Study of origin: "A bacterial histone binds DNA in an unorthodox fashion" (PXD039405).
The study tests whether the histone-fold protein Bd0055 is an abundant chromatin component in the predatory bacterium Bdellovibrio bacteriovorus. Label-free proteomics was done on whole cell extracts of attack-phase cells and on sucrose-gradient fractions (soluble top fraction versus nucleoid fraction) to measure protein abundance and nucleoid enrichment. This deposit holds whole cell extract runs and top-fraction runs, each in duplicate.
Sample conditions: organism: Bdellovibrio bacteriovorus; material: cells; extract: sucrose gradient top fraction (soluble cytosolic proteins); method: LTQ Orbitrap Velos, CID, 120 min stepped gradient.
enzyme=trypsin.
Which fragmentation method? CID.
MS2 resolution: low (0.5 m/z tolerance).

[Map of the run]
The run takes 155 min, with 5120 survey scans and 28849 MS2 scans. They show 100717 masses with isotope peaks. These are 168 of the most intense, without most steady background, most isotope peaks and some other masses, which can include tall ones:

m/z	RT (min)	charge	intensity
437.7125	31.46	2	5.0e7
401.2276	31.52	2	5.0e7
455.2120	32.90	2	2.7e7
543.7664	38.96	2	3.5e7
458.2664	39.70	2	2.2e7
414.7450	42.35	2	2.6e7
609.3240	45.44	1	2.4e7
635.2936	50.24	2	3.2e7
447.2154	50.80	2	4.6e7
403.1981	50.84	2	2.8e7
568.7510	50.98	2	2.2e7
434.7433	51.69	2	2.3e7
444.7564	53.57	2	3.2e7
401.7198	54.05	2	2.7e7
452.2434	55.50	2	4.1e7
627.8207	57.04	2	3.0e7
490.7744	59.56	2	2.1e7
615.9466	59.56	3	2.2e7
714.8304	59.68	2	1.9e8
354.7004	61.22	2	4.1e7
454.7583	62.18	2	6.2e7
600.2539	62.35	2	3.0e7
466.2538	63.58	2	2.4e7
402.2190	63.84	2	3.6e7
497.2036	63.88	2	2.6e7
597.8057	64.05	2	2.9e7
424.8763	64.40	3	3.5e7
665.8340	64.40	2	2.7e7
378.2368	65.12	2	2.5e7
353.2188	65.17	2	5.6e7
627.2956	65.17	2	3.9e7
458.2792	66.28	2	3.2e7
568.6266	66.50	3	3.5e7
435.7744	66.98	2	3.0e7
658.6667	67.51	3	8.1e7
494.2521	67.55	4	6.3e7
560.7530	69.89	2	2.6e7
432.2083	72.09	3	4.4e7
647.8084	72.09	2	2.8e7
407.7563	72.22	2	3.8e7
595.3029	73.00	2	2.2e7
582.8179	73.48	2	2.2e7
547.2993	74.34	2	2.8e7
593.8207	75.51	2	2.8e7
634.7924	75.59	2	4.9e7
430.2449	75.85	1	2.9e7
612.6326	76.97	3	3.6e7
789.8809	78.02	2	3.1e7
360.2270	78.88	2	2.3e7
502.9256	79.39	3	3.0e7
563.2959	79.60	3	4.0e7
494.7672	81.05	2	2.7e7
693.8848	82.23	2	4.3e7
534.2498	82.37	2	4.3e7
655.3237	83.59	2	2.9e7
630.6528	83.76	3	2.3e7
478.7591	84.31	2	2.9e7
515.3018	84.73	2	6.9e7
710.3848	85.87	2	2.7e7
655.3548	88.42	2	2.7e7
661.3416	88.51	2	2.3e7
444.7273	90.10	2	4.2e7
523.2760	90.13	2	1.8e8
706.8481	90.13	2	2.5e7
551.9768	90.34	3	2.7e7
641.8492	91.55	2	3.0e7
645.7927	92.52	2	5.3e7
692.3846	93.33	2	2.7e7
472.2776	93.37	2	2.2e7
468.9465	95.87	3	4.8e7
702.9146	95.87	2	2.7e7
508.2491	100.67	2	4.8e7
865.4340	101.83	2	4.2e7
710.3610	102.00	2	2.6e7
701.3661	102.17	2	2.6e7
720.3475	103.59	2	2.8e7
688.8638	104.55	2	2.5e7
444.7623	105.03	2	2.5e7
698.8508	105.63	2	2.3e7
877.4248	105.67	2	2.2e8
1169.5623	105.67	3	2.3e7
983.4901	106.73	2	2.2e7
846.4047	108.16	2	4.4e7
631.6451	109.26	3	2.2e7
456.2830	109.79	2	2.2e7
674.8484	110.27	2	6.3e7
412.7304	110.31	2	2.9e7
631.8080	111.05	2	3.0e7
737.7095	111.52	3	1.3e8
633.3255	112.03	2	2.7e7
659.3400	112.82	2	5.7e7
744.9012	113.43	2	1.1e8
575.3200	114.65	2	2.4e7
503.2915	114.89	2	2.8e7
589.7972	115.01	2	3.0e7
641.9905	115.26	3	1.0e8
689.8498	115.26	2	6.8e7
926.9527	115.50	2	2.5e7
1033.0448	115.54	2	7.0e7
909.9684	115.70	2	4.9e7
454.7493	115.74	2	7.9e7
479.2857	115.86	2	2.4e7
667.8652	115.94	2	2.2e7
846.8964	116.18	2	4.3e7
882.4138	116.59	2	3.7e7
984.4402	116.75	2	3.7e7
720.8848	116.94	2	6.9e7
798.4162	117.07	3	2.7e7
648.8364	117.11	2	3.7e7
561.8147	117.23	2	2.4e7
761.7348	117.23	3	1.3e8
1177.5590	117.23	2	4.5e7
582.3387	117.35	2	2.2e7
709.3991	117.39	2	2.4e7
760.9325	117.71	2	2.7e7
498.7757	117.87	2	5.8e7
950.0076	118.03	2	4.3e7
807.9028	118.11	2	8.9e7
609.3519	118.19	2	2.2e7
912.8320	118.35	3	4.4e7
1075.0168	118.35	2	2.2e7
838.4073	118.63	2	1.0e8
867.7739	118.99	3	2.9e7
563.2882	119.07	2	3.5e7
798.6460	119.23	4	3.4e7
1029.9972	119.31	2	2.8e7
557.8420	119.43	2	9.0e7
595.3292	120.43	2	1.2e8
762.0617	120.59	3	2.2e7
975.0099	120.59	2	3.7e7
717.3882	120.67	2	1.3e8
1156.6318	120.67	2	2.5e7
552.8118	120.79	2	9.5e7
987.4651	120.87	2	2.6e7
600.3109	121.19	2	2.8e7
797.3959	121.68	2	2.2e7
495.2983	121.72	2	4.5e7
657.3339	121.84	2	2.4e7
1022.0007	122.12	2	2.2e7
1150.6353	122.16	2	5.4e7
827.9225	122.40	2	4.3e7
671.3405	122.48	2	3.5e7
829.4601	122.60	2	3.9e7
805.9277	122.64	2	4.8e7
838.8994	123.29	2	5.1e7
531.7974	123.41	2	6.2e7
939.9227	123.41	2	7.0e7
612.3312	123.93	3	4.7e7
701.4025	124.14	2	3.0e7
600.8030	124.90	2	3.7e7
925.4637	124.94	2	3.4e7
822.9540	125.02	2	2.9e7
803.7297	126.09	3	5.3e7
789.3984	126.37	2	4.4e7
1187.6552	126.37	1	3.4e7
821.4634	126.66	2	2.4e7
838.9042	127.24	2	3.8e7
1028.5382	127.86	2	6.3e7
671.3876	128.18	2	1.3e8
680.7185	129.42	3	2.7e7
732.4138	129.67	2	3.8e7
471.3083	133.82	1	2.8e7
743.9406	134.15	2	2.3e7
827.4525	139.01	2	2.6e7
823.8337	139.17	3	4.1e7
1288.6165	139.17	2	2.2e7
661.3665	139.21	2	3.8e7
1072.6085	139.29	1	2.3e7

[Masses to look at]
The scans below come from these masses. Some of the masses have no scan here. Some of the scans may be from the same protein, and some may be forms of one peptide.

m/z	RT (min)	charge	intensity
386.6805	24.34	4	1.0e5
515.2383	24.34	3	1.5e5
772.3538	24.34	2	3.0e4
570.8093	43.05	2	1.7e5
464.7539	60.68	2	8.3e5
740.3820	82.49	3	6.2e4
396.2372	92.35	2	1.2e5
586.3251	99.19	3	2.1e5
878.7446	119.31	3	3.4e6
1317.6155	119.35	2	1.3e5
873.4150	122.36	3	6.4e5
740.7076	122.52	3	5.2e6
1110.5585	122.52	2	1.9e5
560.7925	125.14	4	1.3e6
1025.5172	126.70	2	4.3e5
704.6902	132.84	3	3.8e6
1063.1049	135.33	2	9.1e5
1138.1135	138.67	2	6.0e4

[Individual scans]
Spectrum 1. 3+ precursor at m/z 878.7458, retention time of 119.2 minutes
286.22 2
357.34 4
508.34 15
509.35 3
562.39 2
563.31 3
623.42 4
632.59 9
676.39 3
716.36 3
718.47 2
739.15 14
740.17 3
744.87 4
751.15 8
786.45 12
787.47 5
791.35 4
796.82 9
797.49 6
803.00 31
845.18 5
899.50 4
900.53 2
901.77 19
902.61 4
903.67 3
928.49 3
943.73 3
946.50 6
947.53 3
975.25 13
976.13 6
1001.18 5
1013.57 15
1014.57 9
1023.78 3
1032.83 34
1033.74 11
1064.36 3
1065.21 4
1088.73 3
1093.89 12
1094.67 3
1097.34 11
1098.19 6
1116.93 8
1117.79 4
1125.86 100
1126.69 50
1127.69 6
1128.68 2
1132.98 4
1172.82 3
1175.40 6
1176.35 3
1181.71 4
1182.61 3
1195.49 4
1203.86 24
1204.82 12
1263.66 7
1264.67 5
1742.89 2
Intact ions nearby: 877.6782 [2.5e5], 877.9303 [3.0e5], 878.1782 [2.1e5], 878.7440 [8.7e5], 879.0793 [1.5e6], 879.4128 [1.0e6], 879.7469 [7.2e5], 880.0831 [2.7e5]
Annotated peaks: 508.34: y4, 623.42: y5 +D, 786.45: y6 +Y, 899.50: y7 +I, 1013.57: y8 +N, 1263.66: y10 +HL, 632.59: y10(2+), 739.15: y12(2+) +NV, 845.18: y14(2+) +PD, 901.77: y15(2+) +L, 975.25: y16(2+) +M(+15.99), 1032.83: y17(2+) +D, 1097.34: y18(2+) +E, 1125.86: y19(2+) +G, 751.15: y19(3+), 1175.40: y20(2+) +V, 1203.86: y21(2+) +G, 946.50: b9, 1064.36: b19(2+), 928.49: b9-18, 357.34: a4, 796.82: y13(2+) or y21-18(3+), 509.35: y4 isotope, 900.53: y7 isotope, 947.53: b9 isotope, 1014.57: y8 isotope, 1264.67: y10 isotope
Proposed sequence: VEGVGEDM(+15.99)LPDNVHLNIYDGFER
Estimated probability: 0.99
From: Cystathionine beta-synthase (Bd3796, Q6MGX3)

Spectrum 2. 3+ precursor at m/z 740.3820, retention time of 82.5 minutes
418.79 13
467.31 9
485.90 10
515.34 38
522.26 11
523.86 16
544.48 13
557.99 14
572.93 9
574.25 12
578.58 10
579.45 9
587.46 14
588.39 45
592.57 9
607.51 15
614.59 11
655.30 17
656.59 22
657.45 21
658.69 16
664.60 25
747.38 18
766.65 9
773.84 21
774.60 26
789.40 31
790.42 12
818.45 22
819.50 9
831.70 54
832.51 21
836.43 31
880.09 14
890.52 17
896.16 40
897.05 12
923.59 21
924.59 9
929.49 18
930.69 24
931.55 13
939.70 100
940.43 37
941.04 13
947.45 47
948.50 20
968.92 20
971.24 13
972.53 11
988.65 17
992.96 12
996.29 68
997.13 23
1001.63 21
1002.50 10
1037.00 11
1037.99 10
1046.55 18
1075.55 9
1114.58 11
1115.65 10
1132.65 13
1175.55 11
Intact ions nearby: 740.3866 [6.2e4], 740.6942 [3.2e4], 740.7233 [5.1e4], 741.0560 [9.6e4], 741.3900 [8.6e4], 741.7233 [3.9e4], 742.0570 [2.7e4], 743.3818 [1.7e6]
Annotated peaks: 574.25: y6, 789.40: y9 +GGT, 890.52: y10 +T, 947.45: y11 +G, 1075.55: y13 +GA, 1132.65: y14 +G, 972.53: y22(2+), 988.65: b9, 544.48: b10(2+) +V, 572.93: b11(2+) +G, 880.09: b19(2+), 923.59: b20(2+) +S, 1001.63: b22(2+) +GV, 929.49: y11-18, 1037.00: b23(2+) or y23-18(2+), 948.50: y11 isotope
Proposed sequence: QM(+15.99)DGKVDVVVGGAGTGGTLSGVAK
Estimated probability: 0.99
From: Cystathionine beta-synthase (Bd3796, Q6MGX3)

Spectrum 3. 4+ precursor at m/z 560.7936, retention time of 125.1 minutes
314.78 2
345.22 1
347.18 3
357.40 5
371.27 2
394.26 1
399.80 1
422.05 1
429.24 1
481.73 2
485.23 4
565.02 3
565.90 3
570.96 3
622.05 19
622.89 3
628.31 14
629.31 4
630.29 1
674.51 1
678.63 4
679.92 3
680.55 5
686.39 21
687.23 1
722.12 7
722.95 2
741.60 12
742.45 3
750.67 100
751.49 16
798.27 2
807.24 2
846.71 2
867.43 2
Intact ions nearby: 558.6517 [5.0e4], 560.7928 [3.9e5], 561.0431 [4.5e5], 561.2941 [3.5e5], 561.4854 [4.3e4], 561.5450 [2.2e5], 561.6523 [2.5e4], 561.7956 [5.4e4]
Annotated peaks: 622.05: y9(2+), 678.63: y10(2+) +I, 722.12: y11(2+) +S, 750.67: y12(2+) +G, 807.24: y13(2+) +I, 628.31: b6, 867.43: b9-18, 686.39: b13-18(2+) or y17(3+), 741.60: y12-18(2+) or b7, 629.31: b6 isotope
Proposed sequence: AIC(+57.02)ADPIGSILYDLYYHKK
Estimated probability: 0.99
From: Cystathionine beta-synthase (Bd3796, Q6MGX3)

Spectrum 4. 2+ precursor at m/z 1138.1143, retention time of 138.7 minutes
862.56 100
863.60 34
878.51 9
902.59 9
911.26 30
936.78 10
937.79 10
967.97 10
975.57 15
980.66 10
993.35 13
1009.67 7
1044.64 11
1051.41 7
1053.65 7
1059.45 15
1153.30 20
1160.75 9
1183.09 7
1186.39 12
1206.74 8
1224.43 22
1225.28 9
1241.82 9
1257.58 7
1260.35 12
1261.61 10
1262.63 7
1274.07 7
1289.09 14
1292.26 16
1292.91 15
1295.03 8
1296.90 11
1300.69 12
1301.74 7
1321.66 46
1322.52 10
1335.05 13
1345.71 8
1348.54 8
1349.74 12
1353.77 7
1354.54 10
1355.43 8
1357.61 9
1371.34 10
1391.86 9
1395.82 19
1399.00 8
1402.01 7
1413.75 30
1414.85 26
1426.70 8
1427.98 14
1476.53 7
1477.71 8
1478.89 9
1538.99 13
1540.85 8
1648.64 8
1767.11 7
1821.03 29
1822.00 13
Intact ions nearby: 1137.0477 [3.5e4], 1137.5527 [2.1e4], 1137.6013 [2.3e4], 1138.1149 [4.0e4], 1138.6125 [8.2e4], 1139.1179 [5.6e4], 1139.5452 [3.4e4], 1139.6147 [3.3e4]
Annotated peaks: 862.56: y7, 975.57: y8 +L, 1261.61: y11 +GQT, 1477.71: y13 +ES, 1821.03: y16 +PVF, 911.26: y16(2+), 1300.69: b12, 1413.75: b13 +L, 1053.65: b10-18, 1395.82: b13-18, 863.60: y7 isotope, 1262.63: y11 isotope, 1301.74: b12 isotope, 1414.85: b13 isotope, 1478.89: y13 isotope, 1822.00: y16 isotope
Proposed sequence: VLEIPVFESGQTLPGFSLWR
Estimated probability: 0.90
From: Glycosyltransferase 2-like domain-containing protein (Bd1122, Q6MNV8)

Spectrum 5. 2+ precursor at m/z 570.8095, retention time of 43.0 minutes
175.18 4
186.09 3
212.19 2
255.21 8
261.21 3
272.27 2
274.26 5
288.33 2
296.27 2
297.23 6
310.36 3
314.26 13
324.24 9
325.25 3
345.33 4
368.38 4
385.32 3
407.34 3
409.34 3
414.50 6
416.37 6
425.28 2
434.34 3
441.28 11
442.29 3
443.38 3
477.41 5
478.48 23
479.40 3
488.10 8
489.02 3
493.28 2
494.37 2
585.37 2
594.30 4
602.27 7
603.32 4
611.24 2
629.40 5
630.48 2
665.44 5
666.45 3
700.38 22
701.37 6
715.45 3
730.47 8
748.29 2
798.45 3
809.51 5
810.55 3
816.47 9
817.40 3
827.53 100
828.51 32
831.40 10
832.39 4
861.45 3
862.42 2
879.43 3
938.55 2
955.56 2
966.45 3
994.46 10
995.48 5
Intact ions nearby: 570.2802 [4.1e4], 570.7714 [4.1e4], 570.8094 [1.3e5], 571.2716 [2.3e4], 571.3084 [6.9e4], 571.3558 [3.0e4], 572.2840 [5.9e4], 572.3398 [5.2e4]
Annotated peaks: 175.18: y1 +R, 274.26: y2 +V, 345.33: y3 +A, 416.37: y4 +A, 629.40: y6 +VN, 730.47: y7 +T, 827.53: y8 +P, 955.56: y9 +Q, 478.48: y9(2+), 186.09: b2 +AN, 314.26: b3 +Q, 809.51: y8-18, 296.27: b3-18, 297.23: b3-17, 594.30: b6-17, 630.48: y6 isotope, 828.51: y8 isotope
Proposed sequence: ANQPTVNAAVR
Estimated probability: 0.99
From: Uncharacterized protein (Bd3010, Q6MIY4)

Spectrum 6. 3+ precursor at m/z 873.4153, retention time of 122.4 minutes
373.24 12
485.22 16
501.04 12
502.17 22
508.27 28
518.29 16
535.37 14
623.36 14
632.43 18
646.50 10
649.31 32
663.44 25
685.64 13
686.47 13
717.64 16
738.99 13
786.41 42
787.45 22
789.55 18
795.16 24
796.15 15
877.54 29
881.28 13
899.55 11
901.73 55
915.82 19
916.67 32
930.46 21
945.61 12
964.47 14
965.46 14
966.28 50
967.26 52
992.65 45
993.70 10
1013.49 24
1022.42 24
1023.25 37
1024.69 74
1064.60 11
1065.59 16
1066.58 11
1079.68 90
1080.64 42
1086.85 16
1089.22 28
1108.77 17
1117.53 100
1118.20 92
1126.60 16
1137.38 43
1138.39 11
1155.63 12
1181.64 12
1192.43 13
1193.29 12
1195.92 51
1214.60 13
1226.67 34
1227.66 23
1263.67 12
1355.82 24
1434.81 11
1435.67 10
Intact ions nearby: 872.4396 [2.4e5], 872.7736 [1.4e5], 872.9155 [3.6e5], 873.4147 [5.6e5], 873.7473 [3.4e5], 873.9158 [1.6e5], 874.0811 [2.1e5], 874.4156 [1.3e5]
Compared with scan 1, the neutral mass is about 15.99 Da lighter. Shared peaks include that scan's y5, y6, y7, y8, y10, y10(2+), y12(2+) and y15(2+). Shifted by that mass, divided by the ion's charge: that scan's b9 to 930.46, y16(2+) to 967.26, y17(2+) to 1024.69, y18(2+) to 1089.22, y19(2+) to 1117.53.
Annotated peaks: 508.27: y4, 623.36: y5 +D, 786.41: y6 +Y, 899.55: y7 +I, 1013.49: y8 +N, 1126.60: y9 +L, 1263.67: y10 +H, 632.43: y10(2+), 738.99: y12(2+) +NV, 901.73: y15(2+) +LPD, 967.26: y16(2+) +M, 1024.69: y17(2+) +D, 1089.22: y18(2+) +E, 1117.53: y19(2+) +G, 1195.92: y21(2+) +GV, 686.47: b7, 930.46: b9 +ML, 1355.82: b13, 787.45: y6 isotope
Proposed sequence: VEGVGEDMLPDNVHLNIYDGFER
Estimated probability: 0.99
From: Cystathionine beta-synthase (Bd3796, Q6MGX3)

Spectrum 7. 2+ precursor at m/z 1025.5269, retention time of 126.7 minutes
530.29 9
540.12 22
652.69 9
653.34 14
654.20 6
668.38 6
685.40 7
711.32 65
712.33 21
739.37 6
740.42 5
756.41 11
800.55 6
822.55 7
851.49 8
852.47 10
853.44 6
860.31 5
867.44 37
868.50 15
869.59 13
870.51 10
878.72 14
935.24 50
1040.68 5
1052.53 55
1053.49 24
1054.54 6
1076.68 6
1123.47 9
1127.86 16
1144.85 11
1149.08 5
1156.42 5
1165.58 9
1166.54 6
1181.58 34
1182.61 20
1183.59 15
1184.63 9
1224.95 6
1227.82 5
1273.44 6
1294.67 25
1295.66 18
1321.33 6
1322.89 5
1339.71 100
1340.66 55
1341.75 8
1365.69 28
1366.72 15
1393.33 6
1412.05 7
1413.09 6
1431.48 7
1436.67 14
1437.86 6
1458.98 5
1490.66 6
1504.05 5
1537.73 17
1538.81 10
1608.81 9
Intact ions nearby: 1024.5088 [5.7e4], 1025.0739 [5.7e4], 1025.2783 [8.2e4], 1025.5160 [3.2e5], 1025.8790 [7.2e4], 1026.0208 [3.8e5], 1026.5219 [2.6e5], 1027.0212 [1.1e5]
Annotated peaks: 711.32: y6, 867.44: y7 +R, 1052.53: y9 +GQ, 1181.58: y10 +E, 1294.67: y11 +L, 1365.69: y12 +A, 1537.73: y14 +TA, 685.40: b7, 756.41: b8 +A, 1339.71: b13, 1608.81: b16 +PGD, 878.72: b17(2+) +F, 935.24: b18(2+) +L, 668.38: b7-17, 739.37: b8-17, 851.49: b9-18, 852.47: b9-17, 1165.58: b12-18, 1436.67: y13 or b14, 712.33: y6 isotope, 853.44: b9-17 isotope, 868.50: y7 isotope, 1053.49: y9 isotope, 1182.61: y10 isotope, 1295.66: y11 isotope, 1340.66: b13 isotope, 1366.72: y12 isotope, 1538.81: y14 isotope
Proposed sequence: ALDNVTAALEGQRPGDFLY
Estimated probability: 0.90
From: Hxdroxypyruvate reductase (Bd3195, Q6MIG3)

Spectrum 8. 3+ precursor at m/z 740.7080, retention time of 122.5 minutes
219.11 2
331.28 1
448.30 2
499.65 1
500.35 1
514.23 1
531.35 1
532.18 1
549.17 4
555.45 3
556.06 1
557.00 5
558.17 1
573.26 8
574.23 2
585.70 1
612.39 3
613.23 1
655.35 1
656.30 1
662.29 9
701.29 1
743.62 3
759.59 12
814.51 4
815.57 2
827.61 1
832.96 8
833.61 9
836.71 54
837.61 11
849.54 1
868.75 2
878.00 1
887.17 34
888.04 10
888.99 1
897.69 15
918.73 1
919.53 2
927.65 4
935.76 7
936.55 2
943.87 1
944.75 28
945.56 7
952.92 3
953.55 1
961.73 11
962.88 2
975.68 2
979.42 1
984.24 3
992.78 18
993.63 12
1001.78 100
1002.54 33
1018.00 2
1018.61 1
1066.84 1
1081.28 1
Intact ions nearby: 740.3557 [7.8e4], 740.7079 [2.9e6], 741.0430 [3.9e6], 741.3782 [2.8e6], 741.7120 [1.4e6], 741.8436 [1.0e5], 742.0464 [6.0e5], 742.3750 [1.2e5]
Annotated peaks: 573.26: y5, 814.51: y7 +LK, 927.65: y8 +L, 557.00: y10(2+) +NA, 743.62: y13(2+) +MIE, 836.71: y14(2+) +W, 887.17: y15(2+) +T, 944.75: y16(2+) +D, 1001.78: y17(2+) +N, 448.30: b4, 549.17: b5 +T, 992.78: y17-18(2+) or b17-18(2+), 574.23: y5 isotope, 815.57: y7 isotope
Proposed sequence: AFNDTWMIENALLKPEEAK
Estimated probability: 0.99
From: Cystathionine beta-synthase (Bd3796, Q6MGX3)

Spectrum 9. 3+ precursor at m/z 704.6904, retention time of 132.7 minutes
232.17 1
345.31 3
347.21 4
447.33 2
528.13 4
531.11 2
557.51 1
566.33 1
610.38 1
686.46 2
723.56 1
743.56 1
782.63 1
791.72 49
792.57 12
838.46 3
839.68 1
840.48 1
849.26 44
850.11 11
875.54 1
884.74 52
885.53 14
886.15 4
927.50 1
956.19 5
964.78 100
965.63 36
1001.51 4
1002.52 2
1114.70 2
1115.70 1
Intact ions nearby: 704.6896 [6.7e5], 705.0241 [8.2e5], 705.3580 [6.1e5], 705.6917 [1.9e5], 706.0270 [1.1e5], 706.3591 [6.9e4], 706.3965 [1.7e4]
Annotated peaks: 838.46: y6, 1001.51: y7 +Y, 791.72: y13(2+), 528.13: y13(3+), 849.26: y14(2+) +D, 884.74: y15(2+) +A, 964.78: y16(2+) +C(+57.02), 345.31: b3 +AIC(+57.02), 531.11: b5 +AD, 1002.52: y7 isotope
Proposed sequence: AIC(+57.02)ADPIGSILYDLYYHK
Estimated probability: 0.99
From: Cystathionine beta-synthase (Bd3796, Q6MGX3)

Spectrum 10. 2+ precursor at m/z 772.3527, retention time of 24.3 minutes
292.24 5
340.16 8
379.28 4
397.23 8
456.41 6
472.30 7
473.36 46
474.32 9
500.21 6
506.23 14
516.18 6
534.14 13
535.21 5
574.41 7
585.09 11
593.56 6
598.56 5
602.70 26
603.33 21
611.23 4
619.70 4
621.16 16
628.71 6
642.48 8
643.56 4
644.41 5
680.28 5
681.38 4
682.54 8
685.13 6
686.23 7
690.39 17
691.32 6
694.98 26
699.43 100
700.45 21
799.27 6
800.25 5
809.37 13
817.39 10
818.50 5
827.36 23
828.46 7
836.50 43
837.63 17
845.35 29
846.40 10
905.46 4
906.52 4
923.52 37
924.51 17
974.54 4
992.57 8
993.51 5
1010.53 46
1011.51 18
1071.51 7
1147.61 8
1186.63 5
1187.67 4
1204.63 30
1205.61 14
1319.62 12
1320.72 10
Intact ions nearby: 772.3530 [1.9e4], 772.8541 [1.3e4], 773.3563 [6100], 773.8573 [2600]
Annotated peaks: 473.36: y4, 699.43: y6 +PE, 836.50: y7 +H, 923.52: y8 +S, 1010.53: y9 +S, 1147.61: y10 +H, 574.41: y10(2+), 1204.63: y11 +G, 602.70: y11(2+), 1319.62: y12 +D, 340.16: b3 +HSD, 397.23: b4 +G, 534.14: b5 +H, 621.16: b6 +S, 845.35: b8 +SH, 1071.51: b10 +PE, 905.46: y8-18, 906.52: y8-17, 992.57: y9-18, 1186.63: y11-18, 694.98: y13-18(2+), 379.28: b4-18, 516.18: b5-18, 690.39: b7-18, 827.36: b8-18, 506.23: a5, 680.28: a7, 817.39: a8, 474.32: y4 isotope, 535.21: b5 isotope, 700.45: y6 isotope, 828.46: b8-18 isotope, 837.63: y7 isotope, 846.40: b8 isotope, 924.51: y8 isotope, 1011.51: y9 isotope, 1205.61: y11 isotope, 1320.72: y12 isotope
Proposed sequence: HSDGHSSHPEANLR
Estimated probability: 0.99
From: Uncharacterized protein (Bd3010, Q6MIY4)

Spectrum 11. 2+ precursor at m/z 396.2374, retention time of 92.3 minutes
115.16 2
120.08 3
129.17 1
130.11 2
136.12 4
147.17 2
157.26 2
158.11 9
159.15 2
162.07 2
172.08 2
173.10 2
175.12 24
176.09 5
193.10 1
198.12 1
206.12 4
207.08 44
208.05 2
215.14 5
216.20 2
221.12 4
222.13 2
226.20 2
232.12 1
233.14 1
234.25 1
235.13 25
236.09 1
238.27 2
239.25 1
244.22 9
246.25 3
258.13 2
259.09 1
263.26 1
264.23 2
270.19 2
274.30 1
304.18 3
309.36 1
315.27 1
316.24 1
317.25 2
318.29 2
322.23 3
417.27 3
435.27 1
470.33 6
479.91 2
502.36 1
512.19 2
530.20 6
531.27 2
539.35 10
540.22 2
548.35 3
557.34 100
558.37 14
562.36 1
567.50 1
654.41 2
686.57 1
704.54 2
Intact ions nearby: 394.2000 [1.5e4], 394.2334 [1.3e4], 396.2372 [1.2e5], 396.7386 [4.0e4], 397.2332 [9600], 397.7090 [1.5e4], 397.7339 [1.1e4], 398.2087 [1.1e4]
Annotated peaks: 244.22: y2 +PK, 470.33: y4 +LL, 557.34: y5 +S, 235.13: b2 +SF, 322.23: b3 +S, 548.35: b5 +LL, 226.20: y2-18, 539.35: y5-18, 304.18: b3-18, 417.27: b4-18, 207.08: a2, 120.08: imm F, 540.22: y5-18 isotope, 558.37: y5 isotope
Proposed sequence: SFSLLPK
Estimated probability: 0.99
From: Hxdroxypyruvate reductase (Bd3195, Q6MIG3)

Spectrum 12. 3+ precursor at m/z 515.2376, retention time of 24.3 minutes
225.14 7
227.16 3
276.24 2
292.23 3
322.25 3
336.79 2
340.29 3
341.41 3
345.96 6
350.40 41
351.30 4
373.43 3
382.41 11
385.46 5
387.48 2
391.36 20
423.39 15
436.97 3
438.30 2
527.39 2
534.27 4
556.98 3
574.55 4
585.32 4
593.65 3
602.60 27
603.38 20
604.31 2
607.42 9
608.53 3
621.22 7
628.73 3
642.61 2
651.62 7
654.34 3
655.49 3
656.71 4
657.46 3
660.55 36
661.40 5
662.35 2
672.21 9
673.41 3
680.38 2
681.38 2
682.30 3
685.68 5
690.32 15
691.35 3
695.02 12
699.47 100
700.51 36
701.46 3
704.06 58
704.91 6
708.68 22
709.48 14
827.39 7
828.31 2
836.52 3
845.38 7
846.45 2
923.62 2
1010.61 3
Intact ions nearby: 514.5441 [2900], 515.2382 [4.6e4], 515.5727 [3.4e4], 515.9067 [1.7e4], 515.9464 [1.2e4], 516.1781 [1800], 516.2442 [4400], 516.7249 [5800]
The same neutral mass as scan 10, in a different charge state and at about the same time. Recurring here: scan 10's b5, b6, b8, y6, y7, y8, y9 and y10(2+).
Annotated peaks: 699.47: y6, 350.40: y6(2+), 836.52: y7 +H, 923.62: y8 +S, 1010.61: y9 +S, 574.55: y10(2+) +H, 660.55: y12(2+) +DG, 704.06: y13(2+) +S, 225.14: b2 +HS, 340.29: b3 +D, 534.27: b5 +GH, 621.22: b6 +S, 845.38: b8 +SH, 423.39: b8(2+), 681.38: y6-18, 695.02: y13-18(2+), 690.32: b7-18, 602.60: y5 or y11(2+), 691.35: b7-18 isotope, 700.51: y6 isotope, 846.45: b8 isotope
Proposed sequence: HSDGHSSHPEANLR
Estimated probability: 0.99
From: Uncharacterized protein (Bd3010, Q6MIY4)

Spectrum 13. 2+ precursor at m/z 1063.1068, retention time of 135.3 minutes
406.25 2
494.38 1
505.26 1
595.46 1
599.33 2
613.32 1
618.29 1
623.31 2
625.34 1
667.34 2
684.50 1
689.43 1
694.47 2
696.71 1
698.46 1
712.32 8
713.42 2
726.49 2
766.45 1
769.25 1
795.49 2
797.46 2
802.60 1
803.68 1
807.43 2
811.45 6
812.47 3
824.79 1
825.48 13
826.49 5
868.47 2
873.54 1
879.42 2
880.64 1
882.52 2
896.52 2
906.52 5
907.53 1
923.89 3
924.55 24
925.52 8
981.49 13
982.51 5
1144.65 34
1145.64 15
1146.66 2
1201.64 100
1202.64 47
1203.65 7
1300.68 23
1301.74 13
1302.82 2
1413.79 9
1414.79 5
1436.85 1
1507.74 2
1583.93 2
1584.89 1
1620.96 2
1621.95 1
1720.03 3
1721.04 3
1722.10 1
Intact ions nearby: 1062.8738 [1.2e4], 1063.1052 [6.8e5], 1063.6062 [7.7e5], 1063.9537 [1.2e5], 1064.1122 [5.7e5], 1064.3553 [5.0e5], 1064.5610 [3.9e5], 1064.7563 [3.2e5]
Annotated peaks: 406.25: y4, 505.26: y5 +V, 689.43: y7 +AL, 873.54: y9 +AL, 1144.65: y12 +PSS, 1201.64: y13 +G, 1300.68: y14 +V, 1413.79: y15 +L, 712.32: b7, 825.48: b8 +L, 924.55: b9 +V, 981.49: b10 +G, 1507.74: b16, 1620.96: b17 +L, 1720.03: b18 +V, 807.43: b8-18, 906.52: b9-18, 896.52: a9, 713.42: b7 isotope, 826.49: b8 isotope, 907.53: b9-18 isotope, 925.52: b9 isotope, 982.51: b10 isotope, 1145.64: y12 isotope, 1202.64: y13 isotope, 1301.74: y14 isotope, 1414.79: y15 isotope, 1621.95: b17 isotope, 1721.04: b18 isotope
Proposed sequence: LVAEEGLLVGPSSALALVGAMK
Estimated probability: 0.99
From: Cystathionine beta-synthase (Bd3796, Q6MGX3)

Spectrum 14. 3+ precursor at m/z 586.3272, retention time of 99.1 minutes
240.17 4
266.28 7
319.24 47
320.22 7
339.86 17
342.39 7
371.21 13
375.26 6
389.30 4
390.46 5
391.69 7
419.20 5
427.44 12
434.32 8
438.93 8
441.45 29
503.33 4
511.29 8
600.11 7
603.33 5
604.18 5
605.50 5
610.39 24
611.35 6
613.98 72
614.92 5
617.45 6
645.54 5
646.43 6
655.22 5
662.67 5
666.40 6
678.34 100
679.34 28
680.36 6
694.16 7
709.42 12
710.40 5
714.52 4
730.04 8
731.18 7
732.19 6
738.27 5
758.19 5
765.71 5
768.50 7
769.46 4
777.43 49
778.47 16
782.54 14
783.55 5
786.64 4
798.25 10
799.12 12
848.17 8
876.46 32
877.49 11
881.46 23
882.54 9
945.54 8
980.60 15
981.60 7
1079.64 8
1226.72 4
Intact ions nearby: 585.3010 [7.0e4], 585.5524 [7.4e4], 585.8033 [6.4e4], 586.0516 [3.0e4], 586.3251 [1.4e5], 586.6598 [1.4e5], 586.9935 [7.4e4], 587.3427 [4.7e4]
Annotated peaks: 319.24: y3 +SGR, 434.32: y4 +D, 266.28: y5(2+) +P, 678.34: y6 +F, 339.86: y6(2+), 777.43: y7 +V, 389.30: y7(2+), 876.46: y8 +V, 438.93: y8(2+), 645.54: y12(2+), 371.21: b3 +IEK, 782.54: b7, 881.46: b8 +V, 441.45: b8(2+), 980.60: b9 +V, 1079.64: b10 +V, 1226.72: b11 +F, 613.98: b11(2+), 679.34: y6 isotope, 778.47: y7 isotope, 783.55: b7 isotope, 877.49: y8 isotope, 882.54: b8 isotope, 981.60: b9 isotope
Proposed sequence: IEKPSNIVVVFPDSGR
Estimated probability: 0.99
From: Cystathionine beta-synthase (Bd3796, Q6MGX3)

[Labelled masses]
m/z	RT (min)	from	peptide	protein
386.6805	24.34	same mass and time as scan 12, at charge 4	HSDGHSSHPEANLR	Uncharacterized protein (Q6MIY4)
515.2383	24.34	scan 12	HSDGHSSHPEANLR	Uncharacterized protein (Q6MIY4)
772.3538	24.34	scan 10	HSDGHSSHPEANLR	Uncharacterized protein (Q6MIY4)
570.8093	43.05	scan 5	ANQPTVNAAVR	Uncharacterized protein (Q6MIY4)
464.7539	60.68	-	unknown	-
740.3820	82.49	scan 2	QM(+15.99)DGKVDVVVGGAGTGGTLSGVAK	Cystathionine beta-synthase (Q6MGX3)
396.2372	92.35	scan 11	SFSLLPK	Hxdroxypyruvate reductase (Q6MIG3)
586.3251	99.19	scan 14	IEKPSNIVVVFPDSGR	Cystathionine beta-synthase (Q6MGX3)
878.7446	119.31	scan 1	VEGVGEDM(+15.99)LPDNVHLNIYDGFER	Cystathionine beta-synthase (Q6MGX3)
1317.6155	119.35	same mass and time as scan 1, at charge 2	VEGVGEDM(+15.99)LPDNVHLNIYDGFER	Cystathionine beta-synthase (Q6MGX3)
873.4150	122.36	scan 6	VEGVGEDMLPDNVHLNIYDGFER	Cystathionine beta-synthase (Q6MGX3)
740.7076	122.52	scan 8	AFNDTWMIENALLKPEEAK	Cystathionine beta-synthase (Q6MGX3)
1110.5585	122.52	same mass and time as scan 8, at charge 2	AFNDTWMIENALLKPEEAK	Cystathionine beta-synthase (Q6MGX3)
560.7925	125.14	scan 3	AIC(+57.02)ADPIGSILYDLYYHKK	Cystathionine beta-synthase (Q6MGX3)
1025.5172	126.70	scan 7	ALDNVTAALEGQRPGDFLY	Hxdroxypyruvate reductase (Q6MIG3)
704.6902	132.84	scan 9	AIC(+57.02)ADPIGSILYDLYYHK	Cystathionine beta-synthase (Q6MGX3)
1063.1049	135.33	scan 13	LVAEEGLLVGPSSALALVGAMK	Cystathionine beta-synthase (Q6MGX3)
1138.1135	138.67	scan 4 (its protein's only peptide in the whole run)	VLEIPVFESGQTLPGFSLWR	Glycosyltransferase 2-like domain-containing protein (Q6MNV8) (rests on one peptide)

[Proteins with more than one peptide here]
- Scans 1, 2, 3, 6, 8, 9, 13 and 14: 7 peptides of Cystathionine beta-synthase (Bd3796, Q6MGX3). These scans cover residues 168-191, 202-220, 230-252, 265-286, 291-306 and 312-330 of its 348 residues.
- Scans 5, 10 and 12: 2 peptides of Uncharacterized protein (Bd3010, Q6MIY4). These scans cover residues 268-278 and 445-458 of its 486 residues.
- Scans 7 and 11: 2 peptides of Hxdroxypyruvate reductase (Bd3195, Q6MIG3). These scans cover residues 223-229 and 301-319 of its 319 residues.